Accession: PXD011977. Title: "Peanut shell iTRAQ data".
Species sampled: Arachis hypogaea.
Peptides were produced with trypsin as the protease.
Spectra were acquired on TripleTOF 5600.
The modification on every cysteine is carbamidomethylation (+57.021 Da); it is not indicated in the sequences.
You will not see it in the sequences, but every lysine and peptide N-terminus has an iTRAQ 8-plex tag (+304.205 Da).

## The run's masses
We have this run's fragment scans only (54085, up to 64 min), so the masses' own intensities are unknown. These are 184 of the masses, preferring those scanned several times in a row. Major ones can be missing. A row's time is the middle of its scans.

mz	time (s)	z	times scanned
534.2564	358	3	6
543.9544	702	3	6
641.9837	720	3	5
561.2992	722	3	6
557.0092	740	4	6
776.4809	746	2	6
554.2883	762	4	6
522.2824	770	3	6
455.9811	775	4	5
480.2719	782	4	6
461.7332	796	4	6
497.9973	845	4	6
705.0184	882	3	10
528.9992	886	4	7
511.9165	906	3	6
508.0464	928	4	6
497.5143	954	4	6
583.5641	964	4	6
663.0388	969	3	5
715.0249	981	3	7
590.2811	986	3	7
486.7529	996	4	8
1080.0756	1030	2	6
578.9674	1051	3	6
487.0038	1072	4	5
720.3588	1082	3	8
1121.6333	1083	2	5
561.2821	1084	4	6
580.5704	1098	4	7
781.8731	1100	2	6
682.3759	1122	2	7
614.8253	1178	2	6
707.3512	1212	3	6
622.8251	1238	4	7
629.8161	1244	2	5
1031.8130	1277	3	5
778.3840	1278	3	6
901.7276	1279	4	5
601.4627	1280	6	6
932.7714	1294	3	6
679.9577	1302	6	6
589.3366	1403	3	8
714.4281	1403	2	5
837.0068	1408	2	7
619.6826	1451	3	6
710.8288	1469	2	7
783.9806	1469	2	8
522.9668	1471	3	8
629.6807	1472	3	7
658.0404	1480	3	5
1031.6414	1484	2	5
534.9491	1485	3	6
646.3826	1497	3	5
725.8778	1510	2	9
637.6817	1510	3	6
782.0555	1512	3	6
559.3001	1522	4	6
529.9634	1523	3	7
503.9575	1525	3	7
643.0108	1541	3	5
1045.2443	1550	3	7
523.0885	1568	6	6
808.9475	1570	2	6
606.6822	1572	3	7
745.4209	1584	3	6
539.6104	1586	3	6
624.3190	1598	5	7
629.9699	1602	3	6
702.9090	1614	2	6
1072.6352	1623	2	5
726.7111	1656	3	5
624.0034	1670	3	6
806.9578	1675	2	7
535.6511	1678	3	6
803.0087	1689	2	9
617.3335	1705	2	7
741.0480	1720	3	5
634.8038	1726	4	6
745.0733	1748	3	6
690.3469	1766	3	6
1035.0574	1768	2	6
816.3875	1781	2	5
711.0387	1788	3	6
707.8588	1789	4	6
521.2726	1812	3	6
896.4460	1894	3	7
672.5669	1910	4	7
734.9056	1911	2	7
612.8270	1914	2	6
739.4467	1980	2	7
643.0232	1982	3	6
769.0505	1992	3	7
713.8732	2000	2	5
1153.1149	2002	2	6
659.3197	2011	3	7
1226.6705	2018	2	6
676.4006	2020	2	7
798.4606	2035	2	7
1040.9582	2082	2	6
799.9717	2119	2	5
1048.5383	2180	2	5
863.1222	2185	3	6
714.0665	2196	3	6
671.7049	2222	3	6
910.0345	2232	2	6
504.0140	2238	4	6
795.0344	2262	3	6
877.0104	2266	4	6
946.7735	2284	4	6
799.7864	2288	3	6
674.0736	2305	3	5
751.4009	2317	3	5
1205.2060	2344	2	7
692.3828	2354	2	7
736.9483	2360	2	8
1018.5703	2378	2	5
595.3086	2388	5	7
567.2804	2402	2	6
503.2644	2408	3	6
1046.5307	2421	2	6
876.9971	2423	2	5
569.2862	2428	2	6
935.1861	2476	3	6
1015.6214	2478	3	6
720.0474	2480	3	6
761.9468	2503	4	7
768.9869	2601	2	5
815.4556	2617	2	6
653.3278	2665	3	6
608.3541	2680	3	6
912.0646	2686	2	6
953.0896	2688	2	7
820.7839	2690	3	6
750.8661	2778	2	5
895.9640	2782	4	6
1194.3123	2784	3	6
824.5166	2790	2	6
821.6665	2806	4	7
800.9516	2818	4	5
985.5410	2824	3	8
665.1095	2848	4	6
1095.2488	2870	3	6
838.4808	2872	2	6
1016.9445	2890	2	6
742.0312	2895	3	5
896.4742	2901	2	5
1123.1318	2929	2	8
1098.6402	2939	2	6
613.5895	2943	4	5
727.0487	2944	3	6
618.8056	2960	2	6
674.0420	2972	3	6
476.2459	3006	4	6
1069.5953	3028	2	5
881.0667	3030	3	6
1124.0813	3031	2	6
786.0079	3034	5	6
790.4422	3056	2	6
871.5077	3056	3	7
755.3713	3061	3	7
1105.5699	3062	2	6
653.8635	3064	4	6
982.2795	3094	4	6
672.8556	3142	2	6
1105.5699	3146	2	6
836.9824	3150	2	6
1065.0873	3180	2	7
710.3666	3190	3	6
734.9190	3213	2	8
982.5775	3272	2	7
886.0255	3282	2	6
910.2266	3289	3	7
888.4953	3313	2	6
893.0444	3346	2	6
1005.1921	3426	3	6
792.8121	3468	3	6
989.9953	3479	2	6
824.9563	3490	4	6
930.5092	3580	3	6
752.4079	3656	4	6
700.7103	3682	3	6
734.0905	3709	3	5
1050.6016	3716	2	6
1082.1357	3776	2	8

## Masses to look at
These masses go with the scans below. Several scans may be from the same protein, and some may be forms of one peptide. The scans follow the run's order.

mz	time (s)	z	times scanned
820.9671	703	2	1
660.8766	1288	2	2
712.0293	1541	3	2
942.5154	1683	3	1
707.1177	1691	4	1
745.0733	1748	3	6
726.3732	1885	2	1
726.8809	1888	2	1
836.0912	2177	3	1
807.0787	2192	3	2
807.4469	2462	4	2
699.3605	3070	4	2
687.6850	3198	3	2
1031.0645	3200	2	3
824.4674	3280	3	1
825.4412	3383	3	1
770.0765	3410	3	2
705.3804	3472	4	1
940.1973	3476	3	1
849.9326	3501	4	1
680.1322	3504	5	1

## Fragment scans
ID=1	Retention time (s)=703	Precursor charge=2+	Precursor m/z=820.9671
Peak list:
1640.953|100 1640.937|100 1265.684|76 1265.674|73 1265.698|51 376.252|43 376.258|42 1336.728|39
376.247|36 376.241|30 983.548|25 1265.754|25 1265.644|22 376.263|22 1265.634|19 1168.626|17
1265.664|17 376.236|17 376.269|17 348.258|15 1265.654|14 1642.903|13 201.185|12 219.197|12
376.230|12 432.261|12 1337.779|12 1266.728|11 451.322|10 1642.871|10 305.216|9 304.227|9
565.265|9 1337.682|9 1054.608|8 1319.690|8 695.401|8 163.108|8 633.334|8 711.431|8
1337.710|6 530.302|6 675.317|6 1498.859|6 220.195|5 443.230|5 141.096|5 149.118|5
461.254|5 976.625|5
Plausible peptides: {"APGGAPANVAVGISR": "high"}
Identified fragments:
precursor	1640.95
y14	1265.70
b1	376.25
y10	983.55
y13	1168.63
a1	348.26
y4	432.26
b12	1266.73
cleaved tag	305.22
y11	1054.61

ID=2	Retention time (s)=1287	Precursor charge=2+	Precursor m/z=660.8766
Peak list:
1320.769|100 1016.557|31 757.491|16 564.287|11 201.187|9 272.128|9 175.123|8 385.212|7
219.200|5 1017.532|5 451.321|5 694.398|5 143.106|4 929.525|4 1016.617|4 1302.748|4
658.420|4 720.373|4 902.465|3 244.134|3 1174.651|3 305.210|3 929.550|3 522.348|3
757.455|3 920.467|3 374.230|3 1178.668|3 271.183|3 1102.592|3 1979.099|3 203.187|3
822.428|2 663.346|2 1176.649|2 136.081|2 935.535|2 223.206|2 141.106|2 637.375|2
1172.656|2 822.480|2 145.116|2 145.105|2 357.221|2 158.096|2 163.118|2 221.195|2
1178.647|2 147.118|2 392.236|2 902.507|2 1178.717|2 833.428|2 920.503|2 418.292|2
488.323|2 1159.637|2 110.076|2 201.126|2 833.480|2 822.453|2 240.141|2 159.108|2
Plausible peptides: {"SGDVGLSILR": "high"}
Identified fragments:
y7	757.49
b3	564.29
y6	658.42
b5	720.37
y9	929.55
b7	920.50
y4	488.32
b6	833.48

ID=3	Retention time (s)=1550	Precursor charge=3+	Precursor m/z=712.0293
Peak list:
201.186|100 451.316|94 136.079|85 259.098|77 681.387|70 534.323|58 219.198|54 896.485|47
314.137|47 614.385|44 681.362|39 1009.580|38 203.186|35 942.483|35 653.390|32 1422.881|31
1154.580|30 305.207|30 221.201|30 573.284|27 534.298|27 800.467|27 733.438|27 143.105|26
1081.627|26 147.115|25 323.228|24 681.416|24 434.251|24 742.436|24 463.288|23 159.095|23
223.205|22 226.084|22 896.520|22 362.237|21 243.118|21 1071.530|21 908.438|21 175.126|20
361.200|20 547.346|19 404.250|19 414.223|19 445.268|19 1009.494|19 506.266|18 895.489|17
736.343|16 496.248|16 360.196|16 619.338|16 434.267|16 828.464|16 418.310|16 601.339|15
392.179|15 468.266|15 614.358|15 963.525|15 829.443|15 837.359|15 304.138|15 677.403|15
Plausible peptides: {"GTAFFNETYGQYK": "very high"}
Identified fragments:
y1	451.32
b4	681.39
b3	534.32
y2	614.39
b6	942.48
a4	653.39
b8-H2O	1154.58
a5	800.47
y3	742.44
b2	463.29
b1	362.24
b7	1071.53
b2-H2O	445.27
b5	828.46

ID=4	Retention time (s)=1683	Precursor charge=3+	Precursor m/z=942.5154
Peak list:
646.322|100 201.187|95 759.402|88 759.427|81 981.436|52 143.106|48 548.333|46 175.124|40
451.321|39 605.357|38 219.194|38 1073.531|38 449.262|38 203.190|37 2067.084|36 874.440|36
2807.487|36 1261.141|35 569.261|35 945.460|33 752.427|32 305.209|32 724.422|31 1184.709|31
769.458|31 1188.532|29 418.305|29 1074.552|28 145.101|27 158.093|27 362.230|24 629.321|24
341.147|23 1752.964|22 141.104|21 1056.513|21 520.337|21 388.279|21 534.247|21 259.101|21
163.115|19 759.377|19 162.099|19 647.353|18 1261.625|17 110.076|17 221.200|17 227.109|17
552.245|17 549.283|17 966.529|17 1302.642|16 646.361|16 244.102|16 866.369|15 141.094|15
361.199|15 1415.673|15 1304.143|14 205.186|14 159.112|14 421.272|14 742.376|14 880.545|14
Plausible peptides: {"GSVGFKPENLDQADIPSTWR": "very high"}
Identified fragments:
y5	646.32
y6	759.43
b3	548.33
b4	605.36
y9	1073.53
b2	449.26
b14	2067.08
y7	874.44
y8	945.46
b5	752.43
cleaved tag	305.21
a5	724.42
b6	1184.71
y1-NH3	158.09
b1	362.23
b11	1752.96
y9-NH3	1056.51
a3	520.34
y4	549.28
y2	361.20
y12	1415.67
a2	421.27
y6-NH3	742.38

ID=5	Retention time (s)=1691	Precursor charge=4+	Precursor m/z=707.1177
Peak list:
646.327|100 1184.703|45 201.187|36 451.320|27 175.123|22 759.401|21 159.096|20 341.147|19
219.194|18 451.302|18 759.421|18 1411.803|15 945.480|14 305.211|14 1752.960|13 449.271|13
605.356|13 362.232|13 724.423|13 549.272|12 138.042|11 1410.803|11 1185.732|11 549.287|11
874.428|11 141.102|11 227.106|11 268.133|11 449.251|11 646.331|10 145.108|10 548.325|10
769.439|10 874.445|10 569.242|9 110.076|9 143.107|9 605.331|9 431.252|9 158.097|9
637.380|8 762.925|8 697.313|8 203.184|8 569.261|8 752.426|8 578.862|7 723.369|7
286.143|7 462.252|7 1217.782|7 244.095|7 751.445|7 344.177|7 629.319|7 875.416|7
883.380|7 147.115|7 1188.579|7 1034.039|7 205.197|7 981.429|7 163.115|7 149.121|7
The same neutral mass as scan 4, at another charge and at about the same time. Recurring here: scan 4's b5, b6, b11, y4, y5, y6, y7 and y8.
Plausible peptides: {"GSVGFKPENLDQADIPSTWR": "very high"}
Identified fragments:
b6	1184.70
internal PEN	341.15
y6	759.42
b8 iso1	1411.80
y8	945.48
cleaved tag	305.21
b11	1752.96
b2	449.27
b4	605.36
b1	362.23
y4	549.27
b8	1410.80
y5	646.33
b3	548.33
y7	874.45
b2-H2O	431.25
b9^2	762.93
internal PENLDQ	697.31
b5	752.43
y3	462.25
y2-NH3	344.18
y10	1188.58
b14^2	1034.04

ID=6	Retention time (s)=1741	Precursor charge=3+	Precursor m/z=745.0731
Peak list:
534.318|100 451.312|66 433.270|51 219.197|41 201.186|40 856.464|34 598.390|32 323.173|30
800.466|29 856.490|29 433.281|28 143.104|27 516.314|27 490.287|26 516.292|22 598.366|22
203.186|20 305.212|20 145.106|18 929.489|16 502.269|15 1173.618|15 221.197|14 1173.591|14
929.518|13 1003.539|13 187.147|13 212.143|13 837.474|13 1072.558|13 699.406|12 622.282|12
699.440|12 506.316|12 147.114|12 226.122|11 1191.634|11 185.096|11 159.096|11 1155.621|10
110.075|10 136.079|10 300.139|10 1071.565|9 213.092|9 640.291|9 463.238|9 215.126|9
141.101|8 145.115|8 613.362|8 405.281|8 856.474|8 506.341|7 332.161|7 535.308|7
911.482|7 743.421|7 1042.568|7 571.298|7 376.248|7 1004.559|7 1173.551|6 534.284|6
Plausible peptides: {"QTPPQFSTIETTFK": "very high"}
Identified fragments:
b2	534.32
y1	451.31
b1	433.27
y2	598.39
internal PPQ	323.17
b5	856.49
b2-H2O	516.31
cleaved tag	305.21
b8-H2O	1173.62
y5	929.52
b6	1003.54
b7-H2O	1072.56
y3	699.44
a2	506.32
b8	1191.63
b3-H2O	613.36
a1	405.28

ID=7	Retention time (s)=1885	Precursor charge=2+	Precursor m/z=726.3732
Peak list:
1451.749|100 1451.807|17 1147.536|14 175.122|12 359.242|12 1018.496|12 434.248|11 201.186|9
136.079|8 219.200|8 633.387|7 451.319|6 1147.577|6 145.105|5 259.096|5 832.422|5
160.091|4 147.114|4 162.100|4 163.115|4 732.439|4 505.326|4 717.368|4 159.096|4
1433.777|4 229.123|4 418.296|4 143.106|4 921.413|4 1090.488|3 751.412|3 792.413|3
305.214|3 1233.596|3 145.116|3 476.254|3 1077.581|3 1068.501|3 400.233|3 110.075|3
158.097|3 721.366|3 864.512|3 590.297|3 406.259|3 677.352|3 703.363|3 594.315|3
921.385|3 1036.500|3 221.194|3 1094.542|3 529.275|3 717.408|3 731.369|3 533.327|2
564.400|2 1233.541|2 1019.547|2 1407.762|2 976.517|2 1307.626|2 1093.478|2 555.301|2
Plausible peptides: {"EWTAWDIAR": "very high"}
Identified fragments:
precursor	1451.75
y1	175.12
y3	359.24
y8	1018.50
b1	434.25
y7	832.42
precursor-H2O^2	717.37
y4-NH3^2	229.12
b4	792.41
b3	721.37
a1	406.26
b3-H2O	703.36
y6	731.37

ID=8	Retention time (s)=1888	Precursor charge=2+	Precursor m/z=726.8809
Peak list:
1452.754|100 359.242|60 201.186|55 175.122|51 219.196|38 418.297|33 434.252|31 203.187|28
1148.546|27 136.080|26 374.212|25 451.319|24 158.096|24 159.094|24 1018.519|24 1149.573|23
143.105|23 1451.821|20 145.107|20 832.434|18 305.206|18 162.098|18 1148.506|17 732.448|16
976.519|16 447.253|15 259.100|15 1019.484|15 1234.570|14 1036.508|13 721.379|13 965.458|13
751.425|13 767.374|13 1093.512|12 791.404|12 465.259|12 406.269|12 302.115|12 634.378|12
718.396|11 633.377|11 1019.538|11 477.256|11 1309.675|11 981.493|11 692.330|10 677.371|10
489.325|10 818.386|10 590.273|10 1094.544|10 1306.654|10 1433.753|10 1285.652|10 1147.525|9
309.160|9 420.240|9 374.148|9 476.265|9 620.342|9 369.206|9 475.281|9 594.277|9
Plausible peptides: {"EWTAWDIAR with an M+1 precursor": "high"}
Identified fragments:
y3	359.24
y1	175.12
b1	434.25
immonium W	159.09
y8	1018.52
y7	832.43
b3	721.38
b6	1093.51
b2	620.34

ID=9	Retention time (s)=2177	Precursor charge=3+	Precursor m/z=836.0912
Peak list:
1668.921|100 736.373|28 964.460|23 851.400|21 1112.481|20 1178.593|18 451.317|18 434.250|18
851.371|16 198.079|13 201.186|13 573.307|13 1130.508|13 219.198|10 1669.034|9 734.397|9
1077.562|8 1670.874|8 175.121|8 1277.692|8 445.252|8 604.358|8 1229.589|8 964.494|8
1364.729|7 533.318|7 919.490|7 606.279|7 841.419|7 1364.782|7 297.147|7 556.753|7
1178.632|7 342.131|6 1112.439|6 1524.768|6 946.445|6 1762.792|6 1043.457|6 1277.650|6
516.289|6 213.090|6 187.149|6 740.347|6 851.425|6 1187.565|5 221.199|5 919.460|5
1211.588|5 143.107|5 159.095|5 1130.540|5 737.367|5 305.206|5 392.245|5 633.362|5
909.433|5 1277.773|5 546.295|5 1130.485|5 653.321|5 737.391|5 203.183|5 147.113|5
Plausible peptides: {"SSSSSTSDSVVTLLDYGAGNVR": "very high"}
Identified fragments:
y7	736.37
y8	851.40
b9-H2O	1112.48
y6	573.31
b9	1130.51
y10	1077.56
y1	175.12
y12	1277.69
y4	445.25
b10	1229.59
y9	964.49
b6	841.42
y11	1178.63
b13-H2O	1524.77
y5	516.29
b10-H2O	1211.59
b1	392.25

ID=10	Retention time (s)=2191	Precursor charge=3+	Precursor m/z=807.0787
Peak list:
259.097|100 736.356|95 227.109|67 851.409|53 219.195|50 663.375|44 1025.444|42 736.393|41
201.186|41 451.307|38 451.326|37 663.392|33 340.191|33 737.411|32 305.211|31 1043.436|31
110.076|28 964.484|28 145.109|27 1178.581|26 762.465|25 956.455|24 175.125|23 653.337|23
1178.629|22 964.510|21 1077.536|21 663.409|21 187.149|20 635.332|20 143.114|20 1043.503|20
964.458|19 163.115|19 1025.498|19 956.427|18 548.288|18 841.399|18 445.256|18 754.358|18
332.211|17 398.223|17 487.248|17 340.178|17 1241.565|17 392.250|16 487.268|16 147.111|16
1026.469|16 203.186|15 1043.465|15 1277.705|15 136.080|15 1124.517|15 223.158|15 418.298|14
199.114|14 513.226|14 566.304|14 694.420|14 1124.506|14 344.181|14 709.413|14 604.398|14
Relative to scan 9, this peptide measures about 87.04 Da lighter. The peaks in common include scan 9's b1, y4, y8, y9, y11 and y12. Shifted by that mass: that scan's b9 to 1043.47 (b8 here).
Plausible peptides: {"SSSSTSDSVVTLLDYGAGNVR": "very high"}
Identified fragments:
y8	851.41
y7	736.39
y9	964.48
b7	956.46
b4	653.34
y11	1178.63
b4-H2O	635.33
b8-H2O	1025.50
b3-H2O	548.29
y4	445.26
b1	392.25
b8	1043.47
y12	1277.71
immonium Y	136.08
b9-H2O	1124.52
b3	566.30

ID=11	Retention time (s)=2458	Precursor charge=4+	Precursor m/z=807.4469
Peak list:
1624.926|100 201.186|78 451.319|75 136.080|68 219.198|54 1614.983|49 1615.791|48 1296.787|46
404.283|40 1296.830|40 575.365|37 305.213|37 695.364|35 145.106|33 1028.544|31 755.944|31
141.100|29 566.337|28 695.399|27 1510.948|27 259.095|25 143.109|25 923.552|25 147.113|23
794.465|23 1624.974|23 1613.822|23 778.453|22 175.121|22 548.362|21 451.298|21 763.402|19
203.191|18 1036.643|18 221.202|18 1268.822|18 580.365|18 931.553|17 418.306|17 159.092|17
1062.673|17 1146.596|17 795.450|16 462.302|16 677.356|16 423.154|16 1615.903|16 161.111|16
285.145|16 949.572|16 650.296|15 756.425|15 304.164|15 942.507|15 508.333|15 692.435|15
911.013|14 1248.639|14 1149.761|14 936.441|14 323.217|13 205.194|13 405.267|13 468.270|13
Plausible peptides: {"KADLLFVDNPVGTGYSFVEDK": "very high"}
Identified fragments:
y1	451.32
b6	1296.83
cleaved tag	305.21
y6	1028.54
b8^2	755.94
y2	566.34
y3	695.40
y4	794.47
b9	1624.97
b4	1036.64
a6	1268.82
y8	1248.64
b5	1149.76

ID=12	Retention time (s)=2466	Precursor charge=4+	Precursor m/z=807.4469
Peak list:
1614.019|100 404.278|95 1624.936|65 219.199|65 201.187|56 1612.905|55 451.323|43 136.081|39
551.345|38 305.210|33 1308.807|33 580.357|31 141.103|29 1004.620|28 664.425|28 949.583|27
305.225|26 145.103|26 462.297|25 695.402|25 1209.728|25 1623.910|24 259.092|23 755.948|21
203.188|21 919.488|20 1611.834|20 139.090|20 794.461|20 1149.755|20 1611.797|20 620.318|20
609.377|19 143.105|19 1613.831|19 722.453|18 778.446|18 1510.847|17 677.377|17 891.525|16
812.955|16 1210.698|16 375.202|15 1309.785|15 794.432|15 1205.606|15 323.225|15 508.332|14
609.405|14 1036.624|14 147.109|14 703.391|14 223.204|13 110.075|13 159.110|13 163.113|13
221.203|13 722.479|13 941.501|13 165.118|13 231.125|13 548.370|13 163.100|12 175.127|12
The same precursor as scan 11 and at about the same time. Recurring here: scan 11's b5, b8^2, y1, y3 and y4.
Plausible peptides: {"KADLLFVDNPVGTGYSFVEDK": "high"}
Identified fragments:
b9	1624.94
y1	451.32
b3^2	462.30
y3	695.40
b8^2	755.95
y4	794.46
b5	1149.76
y3-H2O	677.38

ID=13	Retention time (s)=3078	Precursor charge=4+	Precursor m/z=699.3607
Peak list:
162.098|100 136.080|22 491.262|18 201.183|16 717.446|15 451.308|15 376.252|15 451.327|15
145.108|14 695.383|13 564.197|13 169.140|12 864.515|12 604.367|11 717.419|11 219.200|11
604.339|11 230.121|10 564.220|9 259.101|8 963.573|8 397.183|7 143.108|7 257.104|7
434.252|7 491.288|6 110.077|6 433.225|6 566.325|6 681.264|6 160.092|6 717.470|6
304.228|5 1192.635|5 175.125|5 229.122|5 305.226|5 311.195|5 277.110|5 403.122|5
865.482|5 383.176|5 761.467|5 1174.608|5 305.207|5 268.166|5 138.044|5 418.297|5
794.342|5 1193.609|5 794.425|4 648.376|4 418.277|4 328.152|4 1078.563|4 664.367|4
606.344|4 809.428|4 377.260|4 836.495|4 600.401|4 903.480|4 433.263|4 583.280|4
Relative to scan 11, the neutral mass is about 432.34 Da lighter. Shared peaks include scan 11's y1 and y3. Shifted by that mass: scan 11's b9 to 1192.64 (b8 here).
Plausible peptides: {"ADLLFVDNPVGTGYSFVEDK": "high"}
Identified fragments:
b4	717.45
b1	376.25
y1	451.33
y3	695.38
b5	864.52
b3	604.37
b6	963.57
b8	1192.64
y7-NH3	1174.61

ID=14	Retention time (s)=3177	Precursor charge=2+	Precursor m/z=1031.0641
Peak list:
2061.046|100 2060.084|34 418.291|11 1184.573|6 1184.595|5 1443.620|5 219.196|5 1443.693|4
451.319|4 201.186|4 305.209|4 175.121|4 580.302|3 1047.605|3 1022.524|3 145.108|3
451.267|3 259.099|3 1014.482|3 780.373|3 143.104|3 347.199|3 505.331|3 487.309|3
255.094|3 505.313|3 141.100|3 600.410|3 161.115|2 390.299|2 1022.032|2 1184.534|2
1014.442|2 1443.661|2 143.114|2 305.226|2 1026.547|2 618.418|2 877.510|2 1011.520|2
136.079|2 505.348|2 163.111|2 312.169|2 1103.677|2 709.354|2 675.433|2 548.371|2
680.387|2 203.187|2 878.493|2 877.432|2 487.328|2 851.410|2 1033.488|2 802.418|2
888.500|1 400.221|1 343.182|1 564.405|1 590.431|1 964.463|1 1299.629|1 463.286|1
Plausible peptides: {"ISIGSDAVYAAEEYLR": "very high"}
Identified fragments:
b1	418.29
y10	1184.60
y1	175.12
y4	580.30
b8	1047.61
precursor-NH3^2	1022.52
y3	451.27
y8	1014.48
y6	780.37
b2	505.33
b2-H2O	487.31
b3-H2O	600.41
a1	390.30
precursor-H2O^2	1022.03
y13	1443.66
b3	618.42
b6	877.51
y5	709.35
b4	675.43
y7	851.41
y11	1299.63

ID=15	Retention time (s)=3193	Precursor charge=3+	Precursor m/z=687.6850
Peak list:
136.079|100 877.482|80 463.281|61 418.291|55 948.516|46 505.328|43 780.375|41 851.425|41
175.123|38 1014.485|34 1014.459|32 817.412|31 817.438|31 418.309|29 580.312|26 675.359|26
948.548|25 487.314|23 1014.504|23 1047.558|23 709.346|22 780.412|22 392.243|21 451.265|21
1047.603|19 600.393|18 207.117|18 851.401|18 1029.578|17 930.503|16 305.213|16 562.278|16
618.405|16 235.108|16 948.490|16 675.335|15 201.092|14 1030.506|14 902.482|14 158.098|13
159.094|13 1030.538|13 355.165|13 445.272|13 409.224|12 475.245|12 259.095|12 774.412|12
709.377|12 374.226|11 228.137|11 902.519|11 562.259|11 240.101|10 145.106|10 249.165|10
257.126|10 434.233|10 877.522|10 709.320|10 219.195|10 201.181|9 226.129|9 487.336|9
The same neutral mass as scan 14, at another charge and at about the same time. Recurring here: scan 14's b3, b8, y3, y4, y5, y6, y7 and y8.
Plausible peptides: {"ISIGSDAVYAAEEYLR": "very high"}
Identified fragments:
b6	877.48
b1	418.29
b7	948.52
b2	505.33
y6	780.38
y7	851.43
y8	1014.49
y4	580.31
b2-H2O	487.31
y5	709.35
y3	451.27
b8	1047.60
b3-H2O	600.39
b8-H2O	1029.58
b7-H2O	930.50
cleaved tag	305.21
b3	618.41
y3-NH3	434.23

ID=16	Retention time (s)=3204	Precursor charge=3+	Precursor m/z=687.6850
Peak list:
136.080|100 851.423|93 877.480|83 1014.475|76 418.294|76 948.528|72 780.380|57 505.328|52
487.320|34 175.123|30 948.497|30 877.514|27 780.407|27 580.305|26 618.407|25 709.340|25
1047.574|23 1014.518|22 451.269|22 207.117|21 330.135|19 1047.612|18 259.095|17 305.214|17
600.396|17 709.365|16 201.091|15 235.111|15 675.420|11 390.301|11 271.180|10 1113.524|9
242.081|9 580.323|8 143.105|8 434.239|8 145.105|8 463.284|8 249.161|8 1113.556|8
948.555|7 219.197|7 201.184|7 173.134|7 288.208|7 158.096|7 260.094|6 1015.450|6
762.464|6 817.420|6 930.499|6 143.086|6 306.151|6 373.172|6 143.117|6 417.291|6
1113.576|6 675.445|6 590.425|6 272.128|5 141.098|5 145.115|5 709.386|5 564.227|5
Same precursor as scan 15 and at about the same time. Recurring here: scan 15's b7, b8, y3, y4, y5, y6, y7 and y8.
Plausible peptides: {"ISIGSDAVYAAEEYLR": "very high"}
Identified fragments:
y7	851.42
b6	877.48
y8	1014.48
b1	418.29
b7	948.53
y6	780.38
b2	505.33
b2-H2O	487.32
y4	580.31
b3	618.41
y5	709.34
y3	451.27
b8	1047.61
cleaved tag	305.21
b3-H2O	600.40
a1	390.30
y2-NH3	271.18
y3-NH3	434.24
y9	1113.56
y2	288.21
b5	762.46
internal IGSD	373.17
b4	675.45
a3	590.43

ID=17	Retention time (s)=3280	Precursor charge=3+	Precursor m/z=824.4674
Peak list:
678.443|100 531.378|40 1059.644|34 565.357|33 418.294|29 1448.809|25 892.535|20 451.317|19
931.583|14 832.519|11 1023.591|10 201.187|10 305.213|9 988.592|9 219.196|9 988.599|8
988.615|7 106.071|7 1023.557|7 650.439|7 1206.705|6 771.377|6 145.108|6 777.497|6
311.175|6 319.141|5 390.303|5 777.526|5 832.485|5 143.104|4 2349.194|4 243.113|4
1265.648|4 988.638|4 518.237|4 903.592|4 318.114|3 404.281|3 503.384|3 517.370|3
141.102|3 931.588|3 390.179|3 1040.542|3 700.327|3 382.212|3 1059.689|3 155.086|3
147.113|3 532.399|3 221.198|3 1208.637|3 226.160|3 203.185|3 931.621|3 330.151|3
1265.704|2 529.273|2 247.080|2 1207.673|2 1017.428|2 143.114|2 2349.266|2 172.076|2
Plausible peptides: {"LIFPGVGAFGNAMDVLNK": "very high"}
Identified fragments:
b3	678.44
b2	531.38
b8	1059.64
y2	565.36
b1	418.29
b12	1448.81
y5	892.54
y1	451.32
b5	832.52
y6	1023.59
cleaved tag	305.21
b7	988.62
a3	650.44
b9	1206.71
y4	777.50
a1	390.30
a6	903.59
a2	503.38
b6	931.59
y8	1208.64
y1^2	226.16
internal PGVGAF	529.27

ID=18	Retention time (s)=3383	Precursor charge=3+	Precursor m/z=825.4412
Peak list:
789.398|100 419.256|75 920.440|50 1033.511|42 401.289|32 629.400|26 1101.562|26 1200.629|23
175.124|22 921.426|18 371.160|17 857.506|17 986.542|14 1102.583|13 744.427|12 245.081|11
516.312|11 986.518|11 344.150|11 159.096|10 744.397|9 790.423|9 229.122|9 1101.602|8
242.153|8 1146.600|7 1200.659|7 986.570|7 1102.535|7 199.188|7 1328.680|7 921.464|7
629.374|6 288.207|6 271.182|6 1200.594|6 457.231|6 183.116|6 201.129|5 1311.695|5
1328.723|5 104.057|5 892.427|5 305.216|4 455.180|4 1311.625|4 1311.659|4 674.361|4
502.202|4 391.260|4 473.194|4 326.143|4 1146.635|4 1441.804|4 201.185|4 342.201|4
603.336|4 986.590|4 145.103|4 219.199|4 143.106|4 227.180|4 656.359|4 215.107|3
Plausible peptides: {"NPSADMLLQVDELDLDLIR": "very high"}
Identified fragments:
b5	789.40
b1	419.26
b6	920.44
b7	1033.51
y3	401.29
y5	629.40
y9	1101.56
y7	857.51
y8	986.54
y6	744.43
b2	516.31
b8	1146.60
y10	1200.66
y2	288.21
y2-NH3	271.18
internal VDEL	457.23
y11-NH3	1311.70
y11	1328.72
cleaved tag	305.22
a1	391.26
y12	1441.80
internal LDL	342.20
b3	603.34
b4-H2O	656.36

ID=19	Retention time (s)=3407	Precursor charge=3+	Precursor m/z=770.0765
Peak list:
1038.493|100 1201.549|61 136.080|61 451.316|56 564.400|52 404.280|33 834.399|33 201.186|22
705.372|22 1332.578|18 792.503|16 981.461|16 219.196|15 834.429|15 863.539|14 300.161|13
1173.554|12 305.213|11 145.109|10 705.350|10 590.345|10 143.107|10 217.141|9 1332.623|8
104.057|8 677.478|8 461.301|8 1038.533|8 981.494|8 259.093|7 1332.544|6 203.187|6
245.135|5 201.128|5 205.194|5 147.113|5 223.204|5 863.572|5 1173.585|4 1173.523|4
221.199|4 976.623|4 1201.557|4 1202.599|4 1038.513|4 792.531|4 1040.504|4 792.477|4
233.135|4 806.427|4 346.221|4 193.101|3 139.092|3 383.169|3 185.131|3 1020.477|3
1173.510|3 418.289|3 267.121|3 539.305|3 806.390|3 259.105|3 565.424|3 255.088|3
Plausible peptides: {"VGEDEFGYMLADILK": "very high"}
Identified fragments:
y1	451.32
y2	564.40
b1	404.28
b4	705.37
y4	792.50
b5	834.43
y5	863.54
cleaved tag	305.21
b3	590.35
b9	1332.62
y3	677.48
b2	461.30
b6	981.49
y6	976.62
b8	1201.56
b7	1038.51
b7-H2O	1020.48

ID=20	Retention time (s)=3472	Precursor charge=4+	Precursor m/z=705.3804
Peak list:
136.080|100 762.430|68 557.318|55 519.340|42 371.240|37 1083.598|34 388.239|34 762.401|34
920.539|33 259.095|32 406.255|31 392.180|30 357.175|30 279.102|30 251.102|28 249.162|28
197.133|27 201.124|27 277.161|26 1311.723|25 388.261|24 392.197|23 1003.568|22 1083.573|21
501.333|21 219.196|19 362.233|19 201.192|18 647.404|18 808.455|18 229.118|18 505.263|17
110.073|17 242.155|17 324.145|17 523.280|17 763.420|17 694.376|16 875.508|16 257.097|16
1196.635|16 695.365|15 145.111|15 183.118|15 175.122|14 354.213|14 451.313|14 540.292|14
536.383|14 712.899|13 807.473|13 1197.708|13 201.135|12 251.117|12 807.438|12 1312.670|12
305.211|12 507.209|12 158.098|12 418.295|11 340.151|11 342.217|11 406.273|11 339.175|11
Plausible peptides: {"TLQDLQLDYLDLYLIHWPVR": "very high"}
Identified fragments:
b4	762.43
y4	557.32
b2	519.34
y3	371.24
y8	1083.60
y7	920.54
b1	406.26
internal LDY	392.18
internal LQD	357.18
y10	1311.72
b6	1003.57
b2-H2O	501.33
b3	647.40
internal LDYL	505.26
immonium H	110.07
y5	694.38
b5	875.51
y1	175.12
y3-NH3	354.21
y4-NH3	540.29
y11^2	712.90
y6	807.47
cleaved tag	305.21
internal DYLD	507.21
y5-NH3^2	339.18

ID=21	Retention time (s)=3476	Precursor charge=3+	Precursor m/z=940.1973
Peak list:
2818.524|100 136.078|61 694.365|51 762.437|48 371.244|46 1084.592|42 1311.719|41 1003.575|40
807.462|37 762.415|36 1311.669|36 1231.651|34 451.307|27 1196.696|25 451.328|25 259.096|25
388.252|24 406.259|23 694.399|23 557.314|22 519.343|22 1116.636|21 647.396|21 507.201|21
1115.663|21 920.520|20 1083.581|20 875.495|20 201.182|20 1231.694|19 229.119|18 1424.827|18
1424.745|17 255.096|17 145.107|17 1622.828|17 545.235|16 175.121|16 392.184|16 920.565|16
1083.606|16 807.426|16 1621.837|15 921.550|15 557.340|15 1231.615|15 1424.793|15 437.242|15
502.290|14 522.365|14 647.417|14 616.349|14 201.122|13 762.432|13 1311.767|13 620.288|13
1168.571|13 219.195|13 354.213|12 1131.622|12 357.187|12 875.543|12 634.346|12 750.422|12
The same neutral mass as scan 20, in a different charge state and at about the same time. The peaks in common include scan 20's b6, y1, y3, y4, y5, y6, y8 and y10.
Plausible peptides: {"TLQDLQLDYLDLYLIHWPVR": "very high"}
Identified fragments:
precursor	2818.52
immonium Y	136.08
y5	694.37
y3	371.24
y10	1311.72
b6	1003.58
y6	807.46
y9	1196.70
b1	406.26
y4	557.31
b2	519.34
b7	1116.64
b3	647.40
b8	1231.69
b11	1622.83
y1	175.12
internal LDY	392.18
y7	920.57
y8	1083.61
y11	1424.79
b4	762.43
y3-NH3	354.21
b16^2	1131.62

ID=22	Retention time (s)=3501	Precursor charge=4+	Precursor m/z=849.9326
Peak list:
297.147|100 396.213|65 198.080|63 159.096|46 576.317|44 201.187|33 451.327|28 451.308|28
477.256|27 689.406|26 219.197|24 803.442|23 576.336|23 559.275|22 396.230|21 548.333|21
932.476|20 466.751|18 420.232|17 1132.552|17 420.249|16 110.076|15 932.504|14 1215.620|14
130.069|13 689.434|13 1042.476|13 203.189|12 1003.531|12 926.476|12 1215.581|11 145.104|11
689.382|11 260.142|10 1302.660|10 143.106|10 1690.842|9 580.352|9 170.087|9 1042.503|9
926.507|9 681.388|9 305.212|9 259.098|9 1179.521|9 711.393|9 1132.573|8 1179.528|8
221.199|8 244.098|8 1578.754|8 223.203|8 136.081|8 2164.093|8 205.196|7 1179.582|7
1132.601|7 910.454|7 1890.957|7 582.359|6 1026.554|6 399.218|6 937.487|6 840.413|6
Plausible peptides: {"DGVLNEAETWSSLLLDGLHSDEEMK": "very high"}
Identified fragments:
y1	451.31
b2	477.26
b4	689.41
b5	803.44
b3	576.34
a3	548.33
b1	420.23
b6	932.50
b9-H2O	1215.62
b7	1003.53
y12	1690.84
y6	1042.50
cleaved tag	305.21
y3	711.39
b8	1132.57
y16	2164.09
y7	1179.58
y14	1890.96
y2	582.36
internal LLDG	399.22
y14-NH3^2	937.49

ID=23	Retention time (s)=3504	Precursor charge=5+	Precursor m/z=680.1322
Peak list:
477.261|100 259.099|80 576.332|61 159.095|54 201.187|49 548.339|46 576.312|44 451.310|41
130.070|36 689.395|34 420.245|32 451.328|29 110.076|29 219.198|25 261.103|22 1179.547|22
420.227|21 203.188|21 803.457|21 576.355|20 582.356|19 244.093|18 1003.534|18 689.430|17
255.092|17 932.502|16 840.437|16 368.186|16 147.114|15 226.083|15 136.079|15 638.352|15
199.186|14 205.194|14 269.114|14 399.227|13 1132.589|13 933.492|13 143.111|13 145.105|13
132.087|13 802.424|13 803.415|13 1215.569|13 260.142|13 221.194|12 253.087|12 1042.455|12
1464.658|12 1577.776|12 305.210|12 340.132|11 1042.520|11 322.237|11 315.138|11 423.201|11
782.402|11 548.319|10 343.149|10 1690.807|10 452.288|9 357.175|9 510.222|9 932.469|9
The same neutral mass as scan 22, in a different charge state and at about the same time. Shared peaks include scan 22's b3, b5, b6, b7, b8, y1, y2 and y6.
Plausible peptides: {"DGVLNEAETWSSLLLDGLHSDEEMK": "very high"}
Identified fragments:
b2	477.26
b3	576.33
a3	548.34
y1	451.31
b1	420.25
y7	1179.55
b5	803.46
y2	582.36
b7	1003.53
b6	932.50
y4	840.44
b8	1132.59
y11	1577.78
cleaved tag	305.21
y6	1042.52
internal DGLH	423.20
internal LNE	357.18

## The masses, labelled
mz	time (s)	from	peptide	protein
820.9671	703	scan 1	APGGAPANVAVGISR	fructokinase (A0A445C634)
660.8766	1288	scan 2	SGDVGLSILR	Imidazole glycerol phosphate synthase hisHF (A0A445C3F2)
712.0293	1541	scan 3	GTAFFNETYGQYK	NADP-dependent oxidoreductase domain-containing protein (A0A445AJH5)
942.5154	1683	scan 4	GSVGFKPENLDQADIPSTWR	NADP-dependent oxidoreductase domain-containing protein (A0A445AJH5)
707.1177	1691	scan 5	GSVGFKPENLDQADIPSTWR	NADP-dependent oxidoreductase domain-containing protein (A0A445AJH5)
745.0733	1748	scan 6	QTPPQFSTIETTFK	Agglutinin (A0A444XSM6)
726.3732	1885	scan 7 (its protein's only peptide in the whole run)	EWTAWDIAR	Rhodanese domain-containing protein (A0A445CB69) (rests on one peptide)
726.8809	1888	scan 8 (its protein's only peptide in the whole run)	EWTAWDIAR with an M+1 precursor	Rhodanese domain-containing protein (A0A445CB69) (rests on one peptide)
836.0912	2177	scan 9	SSSSSTSDSVVTLLDYGAGNVR	Imidazole glycerol phosphate synthase hisHF (A0A445C3F2)
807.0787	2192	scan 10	SSSSTSDSVVTLLDYGAGNVR	Imidazole glycerol phosphate synthase hisHF (A0A445C3F2)
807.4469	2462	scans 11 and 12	KADLLFVDNPVGTGYSFVEDK	Carboxypeptidase (A0A445E4U9)
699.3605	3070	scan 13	ADLLFVDNPVGTGYSFVEDK	Carboxypeptidase (A0A445E4U9)
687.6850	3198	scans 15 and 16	ISIGSDAVYAAEEYLR	Imidazole glycerol phosphate synthase hisHF (A0A445C3F2)
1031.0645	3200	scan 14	ISIGSDAVYAAEEYLR	Imidazole glycerol phosphate synthase hisHF (A0A445C3F2)
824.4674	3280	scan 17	LIFPGVGAFGNAMDVLNK	Imidazole glycerol phosphate synthase hisHF (A0A445C3F2)
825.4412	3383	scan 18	NPSADMLLQVDELDLDLIR	fructokinase (A0A445C634)
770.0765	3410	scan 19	VGEDEFGYMLADILK	fructokinase (A0A445C634)
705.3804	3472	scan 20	TLQDLQLDYLDLYLIHWPVR	NADP-dependent oxidoreductase domain-containing protein (A0A445AJH5)
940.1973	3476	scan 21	TLQDLQLDYLDLYLIHWPVR	NADP-dependent oxidoreductase domain-containing protein (A0A445AJH5)
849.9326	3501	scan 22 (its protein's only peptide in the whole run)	DGVLNEAETWSSLLLDGLHSDEEMK	Anthocyanin 5-aromatic acyltransferase (A0A444WMY2) (rests on one peptide)
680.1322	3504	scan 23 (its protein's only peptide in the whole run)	DGVLNEAETWSSLLLDGLHSDEEMK	Anthocyanin 5-aromatic acyltransferase (A0A444WMY2) (rests on one peptide)

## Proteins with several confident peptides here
- Scans 1, 18 and 19: 3 peptides of fructokinase (Ahy_A07g032155, A0A445C634). These scans cover residues 98-112, 123-137 and 174-192 of its 388 residues.
- Scans 2, 9, 10, 14, 15, 16 and 17: 5 peptides of Imidazole glycerol phosphate synthase hisHF (Ahy_A07g031270, A0A445C3F2). These scans cover residues 55-76, 104-121, 251-260 and 406-421 of its 593 residues.
- Scans 3, 4, 5, 20 and 21: 3 peptides of NADP-dependent oxidoreductase domain-containing protein (Ahy_B02g060783, A0A445AJH5). These scans cover residues 128-147, 151-170 and 320-332 of its 342 residues.
- Scans 11, 12 and 13: 2 peptides of Carboxypeptidase (Ahy_A03g016980, A0A445E4U9). These scans cover residues 104-124 of its 463 residues.